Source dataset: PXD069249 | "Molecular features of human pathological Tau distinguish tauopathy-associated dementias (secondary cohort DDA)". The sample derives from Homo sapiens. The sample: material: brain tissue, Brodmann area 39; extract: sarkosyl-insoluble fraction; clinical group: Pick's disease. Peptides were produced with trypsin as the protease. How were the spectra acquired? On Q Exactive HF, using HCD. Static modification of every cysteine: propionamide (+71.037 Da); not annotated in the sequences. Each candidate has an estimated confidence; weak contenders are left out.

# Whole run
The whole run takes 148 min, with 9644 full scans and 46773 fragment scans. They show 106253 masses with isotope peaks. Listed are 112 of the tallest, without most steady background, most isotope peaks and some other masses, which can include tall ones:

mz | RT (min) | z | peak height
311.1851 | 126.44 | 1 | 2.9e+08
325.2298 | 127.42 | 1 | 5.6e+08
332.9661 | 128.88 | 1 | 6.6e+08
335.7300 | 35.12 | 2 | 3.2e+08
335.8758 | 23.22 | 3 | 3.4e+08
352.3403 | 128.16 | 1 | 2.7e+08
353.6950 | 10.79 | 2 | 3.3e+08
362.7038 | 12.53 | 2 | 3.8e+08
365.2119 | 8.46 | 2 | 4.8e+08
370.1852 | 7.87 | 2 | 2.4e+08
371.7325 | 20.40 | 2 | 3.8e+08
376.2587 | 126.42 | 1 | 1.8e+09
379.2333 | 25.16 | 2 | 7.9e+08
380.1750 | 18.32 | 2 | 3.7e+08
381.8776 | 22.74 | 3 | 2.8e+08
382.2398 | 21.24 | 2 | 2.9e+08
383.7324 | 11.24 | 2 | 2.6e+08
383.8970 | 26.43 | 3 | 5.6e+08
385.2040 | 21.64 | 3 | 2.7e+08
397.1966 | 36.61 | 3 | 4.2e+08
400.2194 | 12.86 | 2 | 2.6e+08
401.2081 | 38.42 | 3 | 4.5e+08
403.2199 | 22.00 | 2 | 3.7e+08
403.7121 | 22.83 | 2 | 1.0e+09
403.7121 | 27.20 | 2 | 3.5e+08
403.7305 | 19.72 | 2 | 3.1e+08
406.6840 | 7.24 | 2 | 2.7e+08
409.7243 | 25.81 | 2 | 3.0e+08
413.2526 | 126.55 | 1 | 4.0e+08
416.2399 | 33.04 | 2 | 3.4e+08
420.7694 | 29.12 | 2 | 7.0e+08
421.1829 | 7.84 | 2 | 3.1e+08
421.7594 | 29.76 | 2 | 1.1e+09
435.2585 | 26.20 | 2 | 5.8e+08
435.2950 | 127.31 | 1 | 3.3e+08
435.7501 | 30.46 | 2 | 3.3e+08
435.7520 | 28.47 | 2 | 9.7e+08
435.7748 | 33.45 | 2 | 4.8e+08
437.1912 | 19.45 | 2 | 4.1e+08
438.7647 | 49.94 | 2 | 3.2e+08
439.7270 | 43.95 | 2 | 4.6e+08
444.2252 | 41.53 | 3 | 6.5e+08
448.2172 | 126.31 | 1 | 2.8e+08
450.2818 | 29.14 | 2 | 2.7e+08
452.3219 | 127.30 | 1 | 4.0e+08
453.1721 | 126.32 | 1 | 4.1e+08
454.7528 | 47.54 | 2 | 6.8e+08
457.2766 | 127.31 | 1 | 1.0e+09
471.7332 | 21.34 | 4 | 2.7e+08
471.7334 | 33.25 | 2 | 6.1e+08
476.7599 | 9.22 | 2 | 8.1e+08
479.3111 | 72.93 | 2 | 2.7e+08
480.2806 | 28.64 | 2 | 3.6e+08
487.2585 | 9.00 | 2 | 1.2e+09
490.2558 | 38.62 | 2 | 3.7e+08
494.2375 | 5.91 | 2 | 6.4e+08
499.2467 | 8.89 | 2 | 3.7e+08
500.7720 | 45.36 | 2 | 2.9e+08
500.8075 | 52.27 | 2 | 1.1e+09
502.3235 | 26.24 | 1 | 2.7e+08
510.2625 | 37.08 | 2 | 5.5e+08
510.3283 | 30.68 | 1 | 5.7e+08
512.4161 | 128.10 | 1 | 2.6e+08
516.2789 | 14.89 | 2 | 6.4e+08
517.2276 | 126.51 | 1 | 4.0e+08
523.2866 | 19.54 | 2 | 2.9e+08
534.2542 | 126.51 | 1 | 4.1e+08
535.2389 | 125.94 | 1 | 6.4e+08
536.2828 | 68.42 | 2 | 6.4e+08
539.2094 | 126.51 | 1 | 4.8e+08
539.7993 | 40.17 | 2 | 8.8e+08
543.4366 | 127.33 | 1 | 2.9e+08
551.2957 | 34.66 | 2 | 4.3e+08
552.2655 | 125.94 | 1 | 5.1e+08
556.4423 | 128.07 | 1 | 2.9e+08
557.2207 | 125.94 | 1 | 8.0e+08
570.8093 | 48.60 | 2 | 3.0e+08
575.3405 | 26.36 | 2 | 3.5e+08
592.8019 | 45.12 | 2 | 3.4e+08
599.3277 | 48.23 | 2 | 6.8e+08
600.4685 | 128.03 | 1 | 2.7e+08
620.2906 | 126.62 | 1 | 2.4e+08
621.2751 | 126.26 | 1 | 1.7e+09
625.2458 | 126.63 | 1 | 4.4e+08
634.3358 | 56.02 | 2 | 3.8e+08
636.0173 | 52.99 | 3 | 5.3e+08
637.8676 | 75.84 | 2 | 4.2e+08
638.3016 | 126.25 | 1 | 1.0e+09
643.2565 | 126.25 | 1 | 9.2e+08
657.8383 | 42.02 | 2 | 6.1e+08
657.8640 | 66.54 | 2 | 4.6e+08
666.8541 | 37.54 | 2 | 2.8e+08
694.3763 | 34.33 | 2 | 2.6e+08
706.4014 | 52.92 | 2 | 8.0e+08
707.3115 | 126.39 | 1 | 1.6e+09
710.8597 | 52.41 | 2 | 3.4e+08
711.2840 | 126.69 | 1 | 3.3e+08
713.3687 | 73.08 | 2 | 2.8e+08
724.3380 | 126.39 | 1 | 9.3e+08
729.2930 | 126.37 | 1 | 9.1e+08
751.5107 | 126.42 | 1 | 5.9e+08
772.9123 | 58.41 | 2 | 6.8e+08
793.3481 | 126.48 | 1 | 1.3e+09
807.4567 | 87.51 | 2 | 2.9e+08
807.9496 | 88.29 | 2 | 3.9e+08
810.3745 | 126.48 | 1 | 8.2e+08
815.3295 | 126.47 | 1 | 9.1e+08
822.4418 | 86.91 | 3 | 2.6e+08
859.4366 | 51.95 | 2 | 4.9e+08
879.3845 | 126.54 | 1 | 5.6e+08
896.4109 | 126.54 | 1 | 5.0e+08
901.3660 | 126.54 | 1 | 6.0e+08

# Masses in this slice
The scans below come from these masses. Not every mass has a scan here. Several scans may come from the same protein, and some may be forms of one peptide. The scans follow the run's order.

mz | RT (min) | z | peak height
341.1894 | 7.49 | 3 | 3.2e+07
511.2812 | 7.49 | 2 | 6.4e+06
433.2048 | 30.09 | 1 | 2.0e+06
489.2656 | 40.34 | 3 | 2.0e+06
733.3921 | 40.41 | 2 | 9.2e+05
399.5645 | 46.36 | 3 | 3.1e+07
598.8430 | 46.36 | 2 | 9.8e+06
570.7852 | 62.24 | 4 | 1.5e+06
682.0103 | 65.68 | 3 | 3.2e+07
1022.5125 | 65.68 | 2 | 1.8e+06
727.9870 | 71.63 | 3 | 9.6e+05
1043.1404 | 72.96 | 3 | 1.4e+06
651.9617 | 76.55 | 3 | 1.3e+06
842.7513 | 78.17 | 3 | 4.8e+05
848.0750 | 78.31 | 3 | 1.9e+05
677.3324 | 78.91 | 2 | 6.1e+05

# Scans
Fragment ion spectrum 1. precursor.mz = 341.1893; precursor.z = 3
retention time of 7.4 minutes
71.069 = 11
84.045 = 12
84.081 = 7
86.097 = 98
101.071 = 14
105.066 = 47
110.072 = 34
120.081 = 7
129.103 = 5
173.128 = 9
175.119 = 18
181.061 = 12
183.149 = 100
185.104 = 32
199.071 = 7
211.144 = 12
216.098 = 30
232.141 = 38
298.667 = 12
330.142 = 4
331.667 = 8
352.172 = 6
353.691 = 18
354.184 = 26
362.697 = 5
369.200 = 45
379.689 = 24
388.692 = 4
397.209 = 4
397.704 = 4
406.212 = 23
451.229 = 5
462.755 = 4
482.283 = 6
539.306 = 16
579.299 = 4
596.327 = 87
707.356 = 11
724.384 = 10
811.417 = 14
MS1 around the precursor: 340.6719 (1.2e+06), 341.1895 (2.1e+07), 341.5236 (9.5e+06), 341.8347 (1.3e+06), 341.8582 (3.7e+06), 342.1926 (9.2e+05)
Shortlist:
1. PISQGGIHGR (near certain)
Peak annotations:
71.069 = 11 unknown
84.045 = 12 Imm-Q-17
84.081 = 7 unknown
86.097 = 98 Imm-L/I
101.071 = 14 Imm-Q
105.066 = 47 unknown
110.072 = 34 Imm-H
120.081 = 7 unknown
129.103 = 5 unknown
173.128 = 9 unknown
175.119 = 18 y1
181.061 = 12 unknown
183.149 = 100 a2
185.104 = 32 y3^2+
199.071 = 7 unknown
211.144 = 12 b2
216.098 = 30 SQ internal
232.141 = 38 y2
298.667 = 12 y6^2+
330.142 = 4 SQGG internal
331.667 = 8 unknown
352.172 = 6 y3-17
353.691 = 18 unknown
354.184 = 26 y7-17^2+
362.697 = 5 y7^2+
369.200 = 45 y3
379.689 = 24 unknown
388.692 = 4 unknown
397.209 = 4 y8-18^2+
397.704 = 4 unknown
406.212 = 23 y8^2+
451.229 = 5 unknown
462.755 = 4 y9^2+
482.283 = 6 y4
539.306 = 16 y5
579.299 = 4 y6-17
596.327 = 87 y6
707.356 = 11 y7-17
724.384 = 10 y7
811.417 = 14 y8

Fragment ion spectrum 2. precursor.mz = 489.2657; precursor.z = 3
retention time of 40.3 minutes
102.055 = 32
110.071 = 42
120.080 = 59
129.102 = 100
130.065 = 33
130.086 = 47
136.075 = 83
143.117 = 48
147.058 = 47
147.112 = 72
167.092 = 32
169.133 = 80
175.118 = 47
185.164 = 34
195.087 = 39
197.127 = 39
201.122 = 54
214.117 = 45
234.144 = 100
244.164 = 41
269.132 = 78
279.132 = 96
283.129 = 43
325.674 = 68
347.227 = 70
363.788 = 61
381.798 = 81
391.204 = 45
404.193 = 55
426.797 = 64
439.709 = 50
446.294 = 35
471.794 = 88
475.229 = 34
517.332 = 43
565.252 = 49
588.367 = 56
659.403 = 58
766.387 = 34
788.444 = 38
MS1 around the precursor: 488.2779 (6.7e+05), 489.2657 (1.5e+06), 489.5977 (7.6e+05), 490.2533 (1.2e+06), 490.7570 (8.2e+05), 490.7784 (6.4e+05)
Shortlist:
1. PVGHCLEAAAVLSK (near certain)
Peak annotations:
102.055 = 32 Imm-E
110.071 = 42 Imm-H
120.080 = 59 unknown
129.102 = 100 y1-18
130.065 = 33 unknown
130.086 = 47 y1-17
136.075 = 83 unknown
143.117 = 48 unknown
147.058 = 47 unknown
147.112 = 72 y1
167.092 = 32 GH-28 internal
169.133 = 80 a2
175.118 = 47 unknown
185.164 = 34 unknown
195.087 = 39 GH internal
197.127 = 39 b2
201.122 = 54 LS internal
214.117 = 45 AAA internal
234.144 = 100 y2
244.164 = 41 unknown
269.132 = 78 unknown
279.132 = 96 unknown
283.129 = 43 b5^2+
325.674 = 68 unknown
347.227 = 70 y3
363.788 = 61 unknown
381.798 = 81 unknown
391.204 = 45 b4
404.193 = 55 b7^2+
426.797 = 64 unknown
439.709 = 50 b8^2+
446.294 = 35 y4
471.794 = 88 unknown
475.229 = 34 b9^2+
517.332 = 43 y5
565.252 = 49 b5
588.367 = 56 y6
659.403 = 58 y7
766.387 = 34 unknown
788.444 = 38 y8

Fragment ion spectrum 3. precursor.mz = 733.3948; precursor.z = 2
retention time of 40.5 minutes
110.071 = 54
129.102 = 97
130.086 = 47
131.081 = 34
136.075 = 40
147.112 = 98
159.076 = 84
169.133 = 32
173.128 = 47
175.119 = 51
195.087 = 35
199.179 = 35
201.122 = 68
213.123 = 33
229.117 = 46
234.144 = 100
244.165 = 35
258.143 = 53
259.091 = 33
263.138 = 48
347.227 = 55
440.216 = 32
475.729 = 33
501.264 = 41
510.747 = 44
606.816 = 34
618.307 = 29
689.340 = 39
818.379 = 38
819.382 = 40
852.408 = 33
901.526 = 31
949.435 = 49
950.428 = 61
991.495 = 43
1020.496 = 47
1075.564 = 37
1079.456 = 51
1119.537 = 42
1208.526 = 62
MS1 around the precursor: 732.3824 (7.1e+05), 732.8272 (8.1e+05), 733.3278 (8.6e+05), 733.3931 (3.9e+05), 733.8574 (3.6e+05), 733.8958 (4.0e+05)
Same neutral mass as scan 2, in a different charge state and at about the same time. Shared peaks include that scan's y1, y2 and y3.
Shortlist:
1. PVGHCLEAAAVLSK (near certain)
Peak annotations:
110.071 = 54 Imm-H
129.102 = 97 y1-18
130.086 = 47 y1-17
131.081 = 34 unknown
136.075 = 40 unknown
147.112 = 98 y1
159.076 = 84 unknown
169.133 = 32 a2
173.128 = 47 unknown
175.119 = 51 unknown
195.087 = 35 unknown
199.179 = 35 unknown
201.122 = 68 unknown
213.123 = 33 unknown
229.117 = 46 unknown
234.144 = 100 y2
244.165 = 35 unknown
258.143 = 53 unknown
259.091 = 33 unknown
263.138 = 48 unknown
347.227 = 55 y3
440.216 = 32 unknown
475.729 = 33 unknown
501.264 = 41 unknown
510.747 = 44 b10^2+
606.816 = 34 y11^2+
618.307 = 29 unknown
689.340 = 39 unknown
818.379 = 38 unknown
819.382 = 40 unknown
852.408 = 33 unknown
901.526 = 31 y9
949.435 = 49 unknown
950.428 = 61 unknown
991.495 = 43 unknown
1020.496 = 47 b10
1075.564 = 37 y10
1079.456 = 51 unknown
1119.537 = 42 unknown
1208.526 = 62 unknown

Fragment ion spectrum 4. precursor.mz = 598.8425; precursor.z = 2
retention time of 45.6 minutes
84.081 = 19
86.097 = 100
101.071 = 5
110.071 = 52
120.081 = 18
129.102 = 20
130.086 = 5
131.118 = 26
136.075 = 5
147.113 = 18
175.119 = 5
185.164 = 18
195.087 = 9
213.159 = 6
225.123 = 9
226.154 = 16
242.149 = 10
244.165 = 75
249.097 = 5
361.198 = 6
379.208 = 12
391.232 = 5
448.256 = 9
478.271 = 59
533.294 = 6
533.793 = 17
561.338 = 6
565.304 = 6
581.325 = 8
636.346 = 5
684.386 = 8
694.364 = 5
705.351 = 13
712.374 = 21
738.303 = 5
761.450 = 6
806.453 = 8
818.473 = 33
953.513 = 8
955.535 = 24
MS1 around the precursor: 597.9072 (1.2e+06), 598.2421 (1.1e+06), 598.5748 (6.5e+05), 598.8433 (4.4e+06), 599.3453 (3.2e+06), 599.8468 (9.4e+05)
Shortlist:
1. LQHGSILGFPK (near certain)
Peak annotations:
84.081 = 19 Imm-K-17
86.097 = 100 Imm-L/I
101.071 = 5 Imm-Q
110.071 = 52 Imm-H
120.081 = 18 Imm-F
129.102 = 20 y1-18
130.086 = 5 y1-17
131.118 = 26 unknown
136.075 = 5 unknown
147.113 = 18 y1
175.119 = 5 unknown
185.164 = 18 unknown
195.087 = 9 HG internal
213.159 = 6 unknown
225.123 = 9 b2-17
226.154 = 16 y2-18
242.149 = 10 b2
244.165 = 75 y2
249.097 = 5 unknown
361.198 = 6 b3-18
379.208 = 12 b3
391.232 = 5 y3
448.256 = 9 y4
478.271 = 59 y9^2+
533.294 = 6 y10-18^2+
533.793 = 17 y10-17^2+
561.338 = 6 y5
565.304 = 6 unknown
581.325 = 8 unknown
636.346 = 5 b6
684.386 = 8 unknown
694.364 = 5 unknown
705.351 = 13 unknown
712.374 = 21 unknown
738.303 = 5 unknown
761.450 = 6 y7
806.453 = 8 b8
818.473 = 33 y8
953.513 = 8 b9
955.535 = 24 y9

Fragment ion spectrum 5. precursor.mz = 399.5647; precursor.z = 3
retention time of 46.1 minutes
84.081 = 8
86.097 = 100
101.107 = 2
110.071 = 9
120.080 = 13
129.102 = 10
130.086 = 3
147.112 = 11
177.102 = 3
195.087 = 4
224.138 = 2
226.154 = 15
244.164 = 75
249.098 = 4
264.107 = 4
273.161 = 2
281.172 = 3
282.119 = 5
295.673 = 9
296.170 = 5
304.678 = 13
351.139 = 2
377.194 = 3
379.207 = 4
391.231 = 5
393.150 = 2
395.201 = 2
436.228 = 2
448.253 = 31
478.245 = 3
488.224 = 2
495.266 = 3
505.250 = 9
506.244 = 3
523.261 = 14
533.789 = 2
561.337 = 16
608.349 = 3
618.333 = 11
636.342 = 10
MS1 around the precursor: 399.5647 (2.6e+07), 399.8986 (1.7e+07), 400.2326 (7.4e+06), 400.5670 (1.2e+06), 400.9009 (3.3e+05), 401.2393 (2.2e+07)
Same neutral mass as scan 4, at another charge. Shared peaks include scan 4's b3, b6, y1, y2, y3, y4 and y5.
Shortlist:
1. LQHGSILGFPK (near certain)
Peak annotations:
84.081 = 8 Imm-K-17
86.097 = 100 Imm-L/I
101.107 = 2 Imm-K
110.071 = 9 Imm-H
120.080 = 13 Imm-F
129.102 = 10 y1-18
130.086 = 3 y1-17
147.112 = 11 y1
177.102 = 3 unknown
195.087 = 4 HG internal
224.138 = 2 b2-18
226.154 = 15 y2-18
244.164 = 75 y2
249.098 = 4 unknown
264.107 = 4 HGS-18 internal
273.161 = 2 unknown
281.172 = 3 y5^2+
282.119 = 5 HGS internal
295.673 = 9 unknown
296.170 = 5 unknown
304.678 = 13 unknown
351.139 = 2 unknown
377.194 = 3 unknown
379.207 = 4 b3
391.231 = 5 y3
393.150 = 2 unknown
395.201 = 2 HGSI internal
436.228 = 2 b4
448.253 = 31 y4
478.245 = 3 unknown
488.224 = 2 unknown
495.266 = 3 a5
505.250 = 9 b5-18
506.244 = 3 unknown
523.261 = 14 b5
533.789 = 2 y10-17^2+
561.337 = 16 y5
608.349 = 3 a6
618.333 = 11 b6-18
636.342 = 10 b6

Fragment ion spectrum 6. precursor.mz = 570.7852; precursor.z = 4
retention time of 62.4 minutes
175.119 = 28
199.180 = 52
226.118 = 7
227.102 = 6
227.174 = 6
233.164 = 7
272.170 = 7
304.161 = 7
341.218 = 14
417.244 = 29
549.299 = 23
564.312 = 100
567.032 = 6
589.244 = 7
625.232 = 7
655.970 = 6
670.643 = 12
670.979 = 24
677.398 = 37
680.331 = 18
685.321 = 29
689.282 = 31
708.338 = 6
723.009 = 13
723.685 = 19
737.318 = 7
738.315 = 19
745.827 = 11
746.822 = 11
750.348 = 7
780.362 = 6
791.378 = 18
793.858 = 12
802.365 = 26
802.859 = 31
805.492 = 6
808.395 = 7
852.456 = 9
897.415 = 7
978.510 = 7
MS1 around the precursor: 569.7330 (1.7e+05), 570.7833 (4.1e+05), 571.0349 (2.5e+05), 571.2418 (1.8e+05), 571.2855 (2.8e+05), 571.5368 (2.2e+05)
Shortlist:
1. IIAEGANGPTTPEADKIFLER with a calcium ion in place of two protons (+37.947 Da); the site is not settled (toss-up)
Peak annotations:
175.119 = 28 y1
199.180 = 52 a2
226.118 = 7 unknown
227.102 = 6 PE internal
227.174 = 6 b2
233.164 = 7 unknown
272.170 = 7 unknown
304.161 = 7 y2
341.218 = 14 unknown
417.244 = 29 y3
549.299 = 23 unknown
564.312 = 100 y4
567.032 = 6 unknown
589.244 = 7 unknown
625.232 = 7 unknown
655.970 = 6 unknown
670.643 = 12 unknown
670.979 = 24 unknown
677.398 = 37 y5
680.331 = 18 unknown
685.321 = 29 y19^3+
689.282 = 31 unknown
708.338 = 6 unknown
723.009 = 13 y20^3+
723.685 = 19 unknown
737.318 = 7 unknown
738.315 = 19 unknown
745.827 = 11 unknown
746.822 = 11 unknown
750.348 = 7 unknown
780.362 = 6 unknown
791.378 = 18 unknown
793.858 = 12 b16-17^2+
802.365 = 26 b16^2+
802.859 = 31 b16^2+ iso1
805.492 = 6 y6
808.395 = 7 unknown
852.456 = 9 unknown
897.415 = 7 unknown
978.510 = 7 unknown

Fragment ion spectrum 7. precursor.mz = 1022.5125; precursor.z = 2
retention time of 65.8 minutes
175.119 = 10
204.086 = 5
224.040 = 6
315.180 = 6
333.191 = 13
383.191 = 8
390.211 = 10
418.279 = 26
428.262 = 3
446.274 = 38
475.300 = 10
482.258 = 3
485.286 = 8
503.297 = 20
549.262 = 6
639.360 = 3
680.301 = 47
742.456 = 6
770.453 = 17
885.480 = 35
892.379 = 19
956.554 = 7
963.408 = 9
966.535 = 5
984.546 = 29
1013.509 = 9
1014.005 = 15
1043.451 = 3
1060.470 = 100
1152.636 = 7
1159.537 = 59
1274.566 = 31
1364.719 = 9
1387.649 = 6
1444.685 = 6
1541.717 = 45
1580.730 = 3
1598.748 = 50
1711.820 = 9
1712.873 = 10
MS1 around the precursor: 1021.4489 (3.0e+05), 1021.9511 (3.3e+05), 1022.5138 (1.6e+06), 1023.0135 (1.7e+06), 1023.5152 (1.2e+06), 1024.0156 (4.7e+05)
Shortlist:
1. KGFIGPGIDVPAPDMSTGER (near certain)
Peak annotations:
175.119 = 10 y1
204.086 = 5 unknown
224.040 = 6 unknown
315.180 = 6 b3-18
333.191 = 13 b3
383.191 = 8 PGID internal
390.211 = 10 unknown
418.279 = 26 a4
428.262 = 3 b4-18
446.274 = 38 b4
475.300 = 10 a5
482.258 = 3 PGIDV internal
485.286 = 8 b5-18
503.297 = 20 b5
549.262 = 6 y5
639.360 = 3 b7-18
680.301 = 47 y6
742.456 = 6 a8
770.453 = 17 b8
885.480 = 35 b9
892.379 = 19 y8
956.554 = 7 a10
963.408 = 9 y9
966.535 = 5 b10-18
984.546 = 29 b10
1013.509 = 9 parent-18^2+
1014.005 = 15 parent-17^2+
1043.451 = 3 y10-17
1060.470 = 100 y10
1152.636 = 7 b12
1159.537 = 59 y11
1274.566 = 31 y12
1364.719 = 9 b14
1387.649 = 6 y13
1444.685 = 6 y14
1541.717 = 45 y15
1580.730 = 3 y16-18
1598.748 = 50 y16
1711.820 = 9 y17
1712.873 = 10 unknown

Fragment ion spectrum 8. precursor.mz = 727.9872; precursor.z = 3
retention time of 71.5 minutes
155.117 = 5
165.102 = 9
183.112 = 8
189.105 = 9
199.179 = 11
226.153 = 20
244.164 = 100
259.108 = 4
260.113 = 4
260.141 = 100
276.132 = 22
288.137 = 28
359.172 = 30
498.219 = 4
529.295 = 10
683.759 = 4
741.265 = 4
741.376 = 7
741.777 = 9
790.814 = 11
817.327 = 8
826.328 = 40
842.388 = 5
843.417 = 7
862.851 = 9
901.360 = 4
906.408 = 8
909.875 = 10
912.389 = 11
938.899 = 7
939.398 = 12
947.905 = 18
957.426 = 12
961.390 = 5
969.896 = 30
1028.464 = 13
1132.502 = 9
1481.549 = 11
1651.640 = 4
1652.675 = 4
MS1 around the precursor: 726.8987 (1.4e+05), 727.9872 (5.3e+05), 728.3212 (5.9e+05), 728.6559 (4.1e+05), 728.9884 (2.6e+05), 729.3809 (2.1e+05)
Shortlist:
1. CIAVGESDGSIWNPDGIDPK, carrying a calcium ion in place of two protons (+37.947 Da) at an undetermined site (toss-up)
Peak annotations:
155.117 = 5 unknown
165.102 = 9 unknown
183.112 = 8 unknown
189.105 = 9 unknown
199.179 = 11 unknown
226.153 = 20 y2-18
244.164 = 100 y2
259.108 = 4 unknown
260.113 = 4 unknown
260.141 = 100 a2
276.132 = 22 unknown
288.137 = 28 b2
359.172 = 30 b3
498.219 = 4 PDGID internal
529.295 = 10 y5
683.759 = 4 unknown
741.265 = 4 unknown
741.376 = 7 y7
741.777 = 9 unknown
790.814 = 11 unknown
817.327 = 8 unknown
826.328 = 40 unknown
842.388 = 5 unknown
843.417 = 7 unknown
862.851 = 9 y16^2+
901.360 = 4 unknown
906.408 = 8 unknown
909.875 = 10 unknown
912.389 = 11 y17^2+
938.899 = 7 y18-18^2+
939.398 = 12 y18-17^2+
947.905 = 18 y18^2+
957.426 = 12 unknown
961.390 = 5 unknown
969.896 = 30 unknown
1028.464 = 13 unknown
1132.502 = 9 unknown
1481.549 = 11 unknown
1651.640 = 4 unknown
1652.675 = 4 unknown

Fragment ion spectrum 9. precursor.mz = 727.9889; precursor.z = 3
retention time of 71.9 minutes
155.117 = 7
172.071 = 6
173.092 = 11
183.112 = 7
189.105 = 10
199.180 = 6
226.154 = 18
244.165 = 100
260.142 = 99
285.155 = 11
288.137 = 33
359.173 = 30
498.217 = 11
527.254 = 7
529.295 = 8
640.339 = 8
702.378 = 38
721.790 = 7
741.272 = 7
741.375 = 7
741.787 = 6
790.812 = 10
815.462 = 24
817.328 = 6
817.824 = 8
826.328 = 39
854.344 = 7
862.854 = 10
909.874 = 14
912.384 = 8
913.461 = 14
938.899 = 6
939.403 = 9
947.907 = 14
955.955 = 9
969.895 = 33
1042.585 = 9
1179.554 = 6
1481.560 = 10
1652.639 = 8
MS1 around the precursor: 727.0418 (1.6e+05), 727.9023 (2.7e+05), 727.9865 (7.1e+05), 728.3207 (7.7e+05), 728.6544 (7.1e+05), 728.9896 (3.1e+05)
Shortlist:
1. CIAVGESDGSIWNPDGIDPK with a potassium ion in place of a proton (+37.956 Da); the site is not settled (toss-up)
Peak annotations:
155.117 = 7 unknown
172.071 = 6 unknown
173.092 = 11 unknown
183.112 = 7 unknown
189.105 = 10 unknown
199.180 = 6 unknown
226.154 = 18 y2-18
244.165 = 100 y2
260.142 = 99 a2
285.155 = 11 unknown
288.137 = 33 b2
359.173 = 30 b3
498.217 = 11 PDGID internal
527.254 = 7 unknown
529.295 = 8 y5
640.339 = 8 unknown
702.378 = 38 unknown
721.790 = 7 unknown
741.272 = 7 unknown
741.375 = 7 y7
741.787 = 6 unknown
790.812 = 10 unknown
815.462 = 24 unknown
817.328 = 6 unknown
817.824 = 8 unknown
826.328 = 39 unknown
854.344 = 7 y16-17^2+
862.854 = 10 y16^2+
909.874 = 14 unknown
912.384 = 8 y17^2+
913.461 = 14 unknown
938.899 = 6 y18-18^2+
939.403 = 9 y18-17^2+
947.907 = 14 y18^2+
955.955 = 9 unknown
969.895 = 33 unknown
1042.585 = 9 unknown
1179.554 = 6 unknown
1481.560 = 10 unknown
1652.639 = 8 unknown

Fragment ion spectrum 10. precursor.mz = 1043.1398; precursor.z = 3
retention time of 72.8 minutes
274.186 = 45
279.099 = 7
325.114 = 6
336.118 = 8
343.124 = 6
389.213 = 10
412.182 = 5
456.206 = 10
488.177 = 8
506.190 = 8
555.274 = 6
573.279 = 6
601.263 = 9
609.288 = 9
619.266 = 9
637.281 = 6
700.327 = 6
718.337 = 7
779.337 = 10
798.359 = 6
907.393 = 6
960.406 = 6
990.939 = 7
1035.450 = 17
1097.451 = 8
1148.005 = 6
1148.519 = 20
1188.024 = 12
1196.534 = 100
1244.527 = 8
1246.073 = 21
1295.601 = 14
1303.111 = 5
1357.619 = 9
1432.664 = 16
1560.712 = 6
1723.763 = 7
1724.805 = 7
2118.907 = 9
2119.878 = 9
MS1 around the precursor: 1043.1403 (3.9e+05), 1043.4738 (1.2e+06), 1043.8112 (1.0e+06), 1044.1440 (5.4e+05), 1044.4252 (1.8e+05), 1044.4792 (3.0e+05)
Shortlist:
1. YDGSTIVPGEQGAEYQHFIQQCTDDVR (near certain)
Peak annotations:
274.186 = 45 y2
279.099 = 7 b2
325.114 = 6 unknown
336.118 = 8 b3
343.124 = 6 unknown
389.213 = 10 y3
412.182 = 5 PGEQ internal
456.206 = 10 unknown
488.177 = 8 unknown
506.190 = 8 b5-18
555.274 = 6 unknown
573.279 = 6 unknown
601.263 = 9 unknown
609.288 = 9 a6
619.266 = 9 b6-18
637.281 = 6 b6
700.327 = 6 unknown
718.337 = 7 b7-18
779.337 = 10 y6
798.359 = 6 unknown
907.393 = 6 y7
960.406 = 6 unknown
990.939 = 7 y16^2+
1035.450 = 17 y8
1097.451 = 8 unknown
1148.005 = 6 y19^2+
1148.519 = 20 y9
1188.024 = 12 y20-17^2+
1196.534 = 100 y20^2+
1244.527 = 8 unknown
1246.073 = 21 y21^2+
1295.601 = 14 y10
1303.111 = 5 unknown
1357.619 = 9 unknown
1432.664 = 16 y11
1560.712 = 6 y12
1723.763 = 7 y13
1724.805 = 7 unknown
2118.907 = 9 unknown
2119.878 = 9 unknown

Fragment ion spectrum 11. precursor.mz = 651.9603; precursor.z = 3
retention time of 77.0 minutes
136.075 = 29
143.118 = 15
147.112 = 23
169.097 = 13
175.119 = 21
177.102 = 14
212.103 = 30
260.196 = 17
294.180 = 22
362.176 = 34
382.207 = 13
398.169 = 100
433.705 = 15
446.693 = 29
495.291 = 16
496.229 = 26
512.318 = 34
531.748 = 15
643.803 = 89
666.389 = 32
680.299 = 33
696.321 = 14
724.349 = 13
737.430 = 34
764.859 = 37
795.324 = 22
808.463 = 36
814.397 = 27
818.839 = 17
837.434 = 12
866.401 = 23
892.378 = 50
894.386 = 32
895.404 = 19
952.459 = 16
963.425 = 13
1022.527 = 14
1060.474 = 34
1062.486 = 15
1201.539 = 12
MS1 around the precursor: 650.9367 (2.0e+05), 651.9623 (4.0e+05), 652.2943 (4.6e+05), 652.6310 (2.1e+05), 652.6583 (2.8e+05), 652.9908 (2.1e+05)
Shortlist:
1. GFIGPGIDVPAPDMSTGER and a calcium ion in place of two protons (+37.947 Da), position not fixed by the fragments (toss-up)
Peak annotations:
136.075 = 29 unknown
143.118 = 15 unknown
147.112 = 23 unknown
169.097 = 13 unknown
175.119 = 21 y1
177.102 = 14 a2
212.103 = 30 GPG internal
260.196 = 17 unknown
294.180 = 22 unknown
362.176 = 34 unknown
382.207 = 13 unknown
398.169 = 100 y7^2+
433.705 = 15 unknown
446.693 = 29 y8^2+
495.291 = 16 unknown
496.229 = 26 unknown
512.318 = 34 unknown
531.748 = 15 unknown
643.803 = 89 unknown
666.389 = 32 unknown
680.299 = 33 y6
696.321 = 14 unknown
724.349 = 13 unknown
737.430 = 34 unknown
764.859 = 37 unknown
795.324 = 22 b8
808.463 = 36 unknown
814.397 = 27 unknown
818.839 = 17 y16^2+
837.434 = 12 unknown
866.401 = 23 y17-18^2+
892.378 = 50 y8
894.386 = 32 b9
895.404 = 19 unknown
952.459 = 16 unknown
963.425 = 13 y9
1022.527 = 14 unknown
1060.474 = 34 y10
1062.486 = 15 b11
1201.539 = 12 unknown

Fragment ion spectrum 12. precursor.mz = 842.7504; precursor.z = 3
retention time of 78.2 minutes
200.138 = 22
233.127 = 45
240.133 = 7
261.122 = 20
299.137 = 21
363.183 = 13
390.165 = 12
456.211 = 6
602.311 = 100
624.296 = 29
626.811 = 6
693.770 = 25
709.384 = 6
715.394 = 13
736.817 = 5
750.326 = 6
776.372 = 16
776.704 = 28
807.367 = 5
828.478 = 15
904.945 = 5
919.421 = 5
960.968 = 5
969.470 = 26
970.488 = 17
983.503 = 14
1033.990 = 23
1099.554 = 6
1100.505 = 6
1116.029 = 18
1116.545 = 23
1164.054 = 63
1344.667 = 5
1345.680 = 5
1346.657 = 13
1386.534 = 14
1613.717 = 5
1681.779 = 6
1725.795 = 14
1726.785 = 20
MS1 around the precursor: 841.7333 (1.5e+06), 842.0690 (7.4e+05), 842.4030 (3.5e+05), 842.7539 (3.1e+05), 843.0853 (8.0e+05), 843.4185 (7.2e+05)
Shortlist:
1. AKPYEGSILEADCDILIPAASEK + a sodium ion in place of a proton (+21.982 Da) (site open) (toss-up)
Peak annotations:
200.138 = 22 b2
233.127 = 45 PY-28 internal
240.133 = 7 PAA internal
261.122 = 20 PY internal
299.137 = 21 unknown
363.183 = 13 y3
390.165 = 12 PYE internal
456.211 = 6 unknown
602.311 = 100 y6
624.296 = 29 unknown
626.811 = 6 unknown
693.770 = 25 unknown
709.384 = 6 unknown
715.394 = 13 y7
736.817 = 5 unknown
750.326 = 6 unknown
776.372 = 16 y21^3+
776.704 = 28 y21^3+ iso1
807.367 = 5 unknown
828.478 = 15 y8
904.945 = 5 unknown
919.421 = 5 unknown
960.968 = 5 y18-17^2+
969.470 = 26 y18^2+
970.488 = 17 unknown
983.503 = 14 unknown
1033.990 = 23 y19^2+
1099.554 = 6 unknown
1100.505 = 6 unknown
1116.029 = 18 unknown
1116.545 = 23 unknown
1164.054 = 63 y21^2+
1344.667 = 5 unknown
1345.680 = 5 unknown
1346.657 = 13 unknown
1386.534 = 14 unknown
1613.717 = 5 unknown
1681.779 = 6 unknown
1725.795 = 14 unknown
1726.785 = 20 unknown

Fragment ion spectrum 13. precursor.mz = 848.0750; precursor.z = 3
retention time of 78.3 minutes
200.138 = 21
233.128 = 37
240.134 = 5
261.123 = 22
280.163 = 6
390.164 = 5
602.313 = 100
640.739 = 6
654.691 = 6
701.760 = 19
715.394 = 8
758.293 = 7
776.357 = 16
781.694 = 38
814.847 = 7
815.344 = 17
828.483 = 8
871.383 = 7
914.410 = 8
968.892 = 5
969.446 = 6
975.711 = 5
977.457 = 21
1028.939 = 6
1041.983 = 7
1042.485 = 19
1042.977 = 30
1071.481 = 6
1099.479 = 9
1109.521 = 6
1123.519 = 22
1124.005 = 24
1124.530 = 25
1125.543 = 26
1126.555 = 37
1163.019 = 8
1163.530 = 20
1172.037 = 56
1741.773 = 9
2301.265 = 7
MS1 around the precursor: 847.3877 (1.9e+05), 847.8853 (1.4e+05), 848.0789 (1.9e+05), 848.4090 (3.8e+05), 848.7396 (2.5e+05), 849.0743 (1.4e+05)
Shortlist:
1. AKPYEGSILEADCDILIPAASEK and a calcium ion in place of two protons (+37.947 Da), position not fixed by the fragments (toss-up)
Peak annotations:
200.138 = 21 b2
233.128 = 37 PY-28 internal
240.134 = 5 PAA internal
261.123 = 22 PY internal
280.163 = 6 b3-17
390.164 = 5 PYE internal
602.313 = 100 y6
640.739 = 6 unknown
654.691 = 6 unknown
701.760 = 19 unknown
715.394 = 8 y7
758.293 = 7 unknown
776.357 = 16 unknown
781.694 = 38 y21^3+
814.847 = 7 unknown
815.344 = 17 unknown
828.483 = 8 y8
871.383 = 7 unknown
914.410 = 8 b16^2+
968.892 = 5 unknown
969.446 = 6 unknown
975.711 = 5 unknown
977.457 = 21 y18^2+
1028.939 = 6 unknown
1041.983 = 7 y19^2+
1042.485 = 19 unknown
1042.977 = 30 unknown
1071.481 = 6 unknown
1099.479 = 9 unknown
1109.521 = 6 unknown
1123.519 = 22 y20^2+
1124.005 = 24 unknown
1124.530 = 25 unknown
1125.543 = 26 unknown
1126.555 = 37 unknown
1163.019 = 8 y21-18^2+
1163.530 = 20 y21-17^2+
1172.037 = 56 y21^2+
1741.773 = 9 unknown
2301.265 = 7 unknown

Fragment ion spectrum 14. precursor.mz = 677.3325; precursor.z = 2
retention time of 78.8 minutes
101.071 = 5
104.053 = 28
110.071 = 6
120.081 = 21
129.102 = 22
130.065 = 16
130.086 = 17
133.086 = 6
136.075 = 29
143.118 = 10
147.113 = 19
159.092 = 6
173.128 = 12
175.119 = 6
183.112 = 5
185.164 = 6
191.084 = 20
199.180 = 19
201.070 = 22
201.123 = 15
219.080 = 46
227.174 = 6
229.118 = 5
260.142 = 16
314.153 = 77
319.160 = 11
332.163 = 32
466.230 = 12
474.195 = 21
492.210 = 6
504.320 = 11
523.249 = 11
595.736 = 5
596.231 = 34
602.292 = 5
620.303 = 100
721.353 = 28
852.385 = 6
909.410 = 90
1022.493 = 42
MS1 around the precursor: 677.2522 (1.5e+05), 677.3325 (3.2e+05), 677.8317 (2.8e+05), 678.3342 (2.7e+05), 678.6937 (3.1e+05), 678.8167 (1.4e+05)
Shortlist:
1. MSILGMTPGFGDK (near certain)
Peak annotations:
101.071 = 5 unknown
104.053 = 28 Imm-M
110.071 = 6 unknown
120.081 = 21 Imm-F
129.102 = 22 y1-18
130.065 = 16 unknown
130.086 = 17 y1-17
133.086 = 6 unknown
136.075 = 29 unknown
143.118 = 10 unknown
147.113 = 19 y1
159.092 = 6 unknown
173.128 = 12 SI-28 internal
175.119 = 6 unknown
183.112 = 5 SI-18 internal
185.164 = 6 unknown
191.084 = 20 a2
199.180 = 19 IL-28 internal
201.070 = 22 b2-18
201.123 = 15 SI internal
219.080 = 46 b2
227.174 = 6 IL internal
229.118 = 5 unknown
260.142 = 16 unknown
314.153 = 77 b3-18
319.160 = 11 y3
332.163 = 32 b3
466.230 = 12 y4
474.195 = 21 PGFGD internal
492.210 = 6 unknown
504.320 = 11 unknown
523.249 = 11 y5
595.736 = 5 unknown
596.231 = 34 unknown
602.292 = 5 y6-18
620.303 = 100 y6
721.353 = 28 y7
852.385 = 6 y8
909.410 = 90 y9
1022.493 = 42 y10

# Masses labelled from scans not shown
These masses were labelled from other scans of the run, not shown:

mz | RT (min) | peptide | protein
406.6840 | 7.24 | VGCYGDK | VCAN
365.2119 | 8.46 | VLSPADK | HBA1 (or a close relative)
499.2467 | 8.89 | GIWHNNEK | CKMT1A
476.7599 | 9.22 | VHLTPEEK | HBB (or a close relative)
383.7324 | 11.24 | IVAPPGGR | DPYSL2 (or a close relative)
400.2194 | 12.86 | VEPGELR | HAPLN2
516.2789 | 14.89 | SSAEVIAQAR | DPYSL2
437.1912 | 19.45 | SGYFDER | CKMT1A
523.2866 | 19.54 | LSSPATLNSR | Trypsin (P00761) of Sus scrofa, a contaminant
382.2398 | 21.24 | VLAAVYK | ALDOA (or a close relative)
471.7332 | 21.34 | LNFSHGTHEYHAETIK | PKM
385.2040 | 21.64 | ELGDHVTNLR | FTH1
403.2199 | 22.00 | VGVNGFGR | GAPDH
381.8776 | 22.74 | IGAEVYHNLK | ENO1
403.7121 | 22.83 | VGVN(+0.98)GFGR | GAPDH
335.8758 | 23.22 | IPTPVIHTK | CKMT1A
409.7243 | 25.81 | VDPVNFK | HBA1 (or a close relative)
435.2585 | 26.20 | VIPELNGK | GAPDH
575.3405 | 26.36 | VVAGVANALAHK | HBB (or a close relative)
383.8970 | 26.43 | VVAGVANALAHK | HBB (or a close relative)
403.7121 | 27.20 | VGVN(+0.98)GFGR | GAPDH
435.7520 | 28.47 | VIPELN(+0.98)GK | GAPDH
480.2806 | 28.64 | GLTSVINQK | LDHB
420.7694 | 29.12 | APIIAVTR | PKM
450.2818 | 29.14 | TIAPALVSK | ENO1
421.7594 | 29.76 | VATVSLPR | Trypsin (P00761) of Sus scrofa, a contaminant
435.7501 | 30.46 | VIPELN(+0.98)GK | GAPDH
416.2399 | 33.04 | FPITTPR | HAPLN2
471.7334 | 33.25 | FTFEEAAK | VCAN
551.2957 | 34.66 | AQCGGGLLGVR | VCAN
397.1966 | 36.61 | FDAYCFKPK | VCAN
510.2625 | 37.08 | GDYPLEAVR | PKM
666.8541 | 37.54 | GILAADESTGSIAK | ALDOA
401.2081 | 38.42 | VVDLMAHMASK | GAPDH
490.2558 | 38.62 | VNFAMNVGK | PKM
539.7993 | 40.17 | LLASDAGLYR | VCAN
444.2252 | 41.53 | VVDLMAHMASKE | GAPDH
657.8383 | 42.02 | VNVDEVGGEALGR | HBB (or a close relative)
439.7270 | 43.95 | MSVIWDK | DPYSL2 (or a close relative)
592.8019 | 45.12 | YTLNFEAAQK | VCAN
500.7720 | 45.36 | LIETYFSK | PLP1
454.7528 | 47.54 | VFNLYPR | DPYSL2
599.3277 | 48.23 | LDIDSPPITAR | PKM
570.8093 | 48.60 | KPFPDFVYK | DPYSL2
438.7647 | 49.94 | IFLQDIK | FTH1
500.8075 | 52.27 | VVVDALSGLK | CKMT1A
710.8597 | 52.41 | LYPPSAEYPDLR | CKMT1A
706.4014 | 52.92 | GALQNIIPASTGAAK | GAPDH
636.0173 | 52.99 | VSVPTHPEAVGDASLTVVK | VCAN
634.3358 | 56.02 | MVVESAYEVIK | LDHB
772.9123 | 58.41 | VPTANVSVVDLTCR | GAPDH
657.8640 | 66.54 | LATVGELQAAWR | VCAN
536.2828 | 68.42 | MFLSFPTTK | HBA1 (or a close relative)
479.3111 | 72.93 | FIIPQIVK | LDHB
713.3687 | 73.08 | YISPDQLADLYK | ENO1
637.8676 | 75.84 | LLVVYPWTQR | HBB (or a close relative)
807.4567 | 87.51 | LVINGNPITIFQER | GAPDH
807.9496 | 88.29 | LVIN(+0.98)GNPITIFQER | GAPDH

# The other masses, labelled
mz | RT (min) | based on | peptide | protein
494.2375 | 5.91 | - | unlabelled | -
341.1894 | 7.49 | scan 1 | PISQGGIHGR | GLUD1 (or a close relative)
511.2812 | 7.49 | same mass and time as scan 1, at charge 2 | PISQGGIHGR | GLUD1 (or a close relative)
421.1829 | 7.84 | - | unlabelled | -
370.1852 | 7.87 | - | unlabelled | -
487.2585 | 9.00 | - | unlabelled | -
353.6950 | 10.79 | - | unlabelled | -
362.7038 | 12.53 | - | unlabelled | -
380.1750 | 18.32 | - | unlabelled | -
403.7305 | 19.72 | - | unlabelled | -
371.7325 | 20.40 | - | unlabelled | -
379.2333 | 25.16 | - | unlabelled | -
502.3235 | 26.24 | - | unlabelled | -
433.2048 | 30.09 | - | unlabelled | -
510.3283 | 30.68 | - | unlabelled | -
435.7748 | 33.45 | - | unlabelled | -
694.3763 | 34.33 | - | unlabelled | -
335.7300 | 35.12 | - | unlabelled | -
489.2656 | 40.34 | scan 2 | PVGHCLEAAAVLSK | PDHB
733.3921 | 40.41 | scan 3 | PVGHCLEAAAVLSK | PDHB
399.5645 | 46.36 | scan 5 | LQHGSILGFPK | GLUD1 (or a close relative)
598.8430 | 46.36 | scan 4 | LQHGSILGFPK | GLUD1 (or a close relative)
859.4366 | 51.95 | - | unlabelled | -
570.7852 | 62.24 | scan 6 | IIAEGANGPTTPEADKIFLER and a calcium ion in place of two protons (+37.947 Da), position not fixed by the fragments (only a guess) | GLUD1 (or a close relative), if the peptide is right
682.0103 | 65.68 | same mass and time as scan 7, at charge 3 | KGFIGPGIDVPAPDMSTGER | GLUD1
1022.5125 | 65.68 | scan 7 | KGFIGPGIDVPAPDMSTGER | GLUD1
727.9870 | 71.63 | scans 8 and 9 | CIAVGESDGSIWNPDGIDPK and a calcium ion in place of two protons (+37.947 Da), position not fixed by the fragments (only a guess) | GLUD1 (or a close relative), if the peptide is right
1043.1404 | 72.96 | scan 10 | YDGSTIVPGEQGAEYQHFIQQCTDDVR | COTL1
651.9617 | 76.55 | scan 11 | GFIGPGIDVPAPDMSTGER + a calcium ion in place of two protons (+37.947 Da) (site open) (only a guess) | GLUD1, if the peptide is right
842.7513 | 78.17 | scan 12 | AKPYEGSILEADCDILIPAASEK, carrying a sodium ion in place of a proton (+21.982 Da) at an undetermined site (only a guess) | GLUD1, if the peptide is right
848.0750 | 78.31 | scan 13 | AKPYEGSILEADCDILIPAASEK, carrying a calcium ion in place of two protons (+37.947 Da) at an undetermined site (only a guess) | GLUD1, if the peptide is right
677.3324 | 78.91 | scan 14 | MSILGMTPGFGDK | GLUD1
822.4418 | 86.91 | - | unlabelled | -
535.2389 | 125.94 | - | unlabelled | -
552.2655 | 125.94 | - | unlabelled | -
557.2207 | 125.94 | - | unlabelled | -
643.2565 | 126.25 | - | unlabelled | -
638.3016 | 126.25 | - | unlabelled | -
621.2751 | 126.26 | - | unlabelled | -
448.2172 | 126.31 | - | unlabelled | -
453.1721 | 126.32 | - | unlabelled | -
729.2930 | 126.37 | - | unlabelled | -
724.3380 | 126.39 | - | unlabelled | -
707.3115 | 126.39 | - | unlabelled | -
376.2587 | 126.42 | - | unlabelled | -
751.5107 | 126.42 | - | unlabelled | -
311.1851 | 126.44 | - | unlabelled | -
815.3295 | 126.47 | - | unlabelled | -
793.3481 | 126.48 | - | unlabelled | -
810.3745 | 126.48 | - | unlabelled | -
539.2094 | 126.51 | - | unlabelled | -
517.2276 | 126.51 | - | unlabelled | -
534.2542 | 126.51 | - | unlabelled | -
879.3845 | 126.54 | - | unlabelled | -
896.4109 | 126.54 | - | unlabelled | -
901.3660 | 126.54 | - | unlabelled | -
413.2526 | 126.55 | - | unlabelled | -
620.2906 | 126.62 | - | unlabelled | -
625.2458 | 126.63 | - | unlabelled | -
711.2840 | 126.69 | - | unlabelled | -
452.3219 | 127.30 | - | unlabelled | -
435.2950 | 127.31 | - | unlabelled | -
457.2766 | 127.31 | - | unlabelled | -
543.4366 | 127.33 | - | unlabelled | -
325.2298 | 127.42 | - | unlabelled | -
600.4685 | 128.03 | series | probably an ethoxylated polymer, one of a series 44.026 Da apart in neutral mass | -
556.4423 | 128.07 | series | probably an ethoxylated polymer, one of a series 44.026 Da apart in neutral mass | -
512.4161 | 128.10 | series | probably an ethoxylated polymer, one of a series 44.026 Da apart in neutral mass | -
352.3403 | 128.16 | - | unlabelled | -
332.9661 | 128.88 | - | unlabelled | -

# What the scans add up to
- Scans 1, 4, 5, 7 and 14: 4 peptides of Glutamate dehydrogenase 1, mitochondrial (GLUD1, P00367). These scans cover residues 212-231, 259-268, 290-302 and 353-363 of its 558 residues. 2 of the peptides could also come from a close relative. Scans 6, 8, 9, 11, 12 and 13 may belong here too.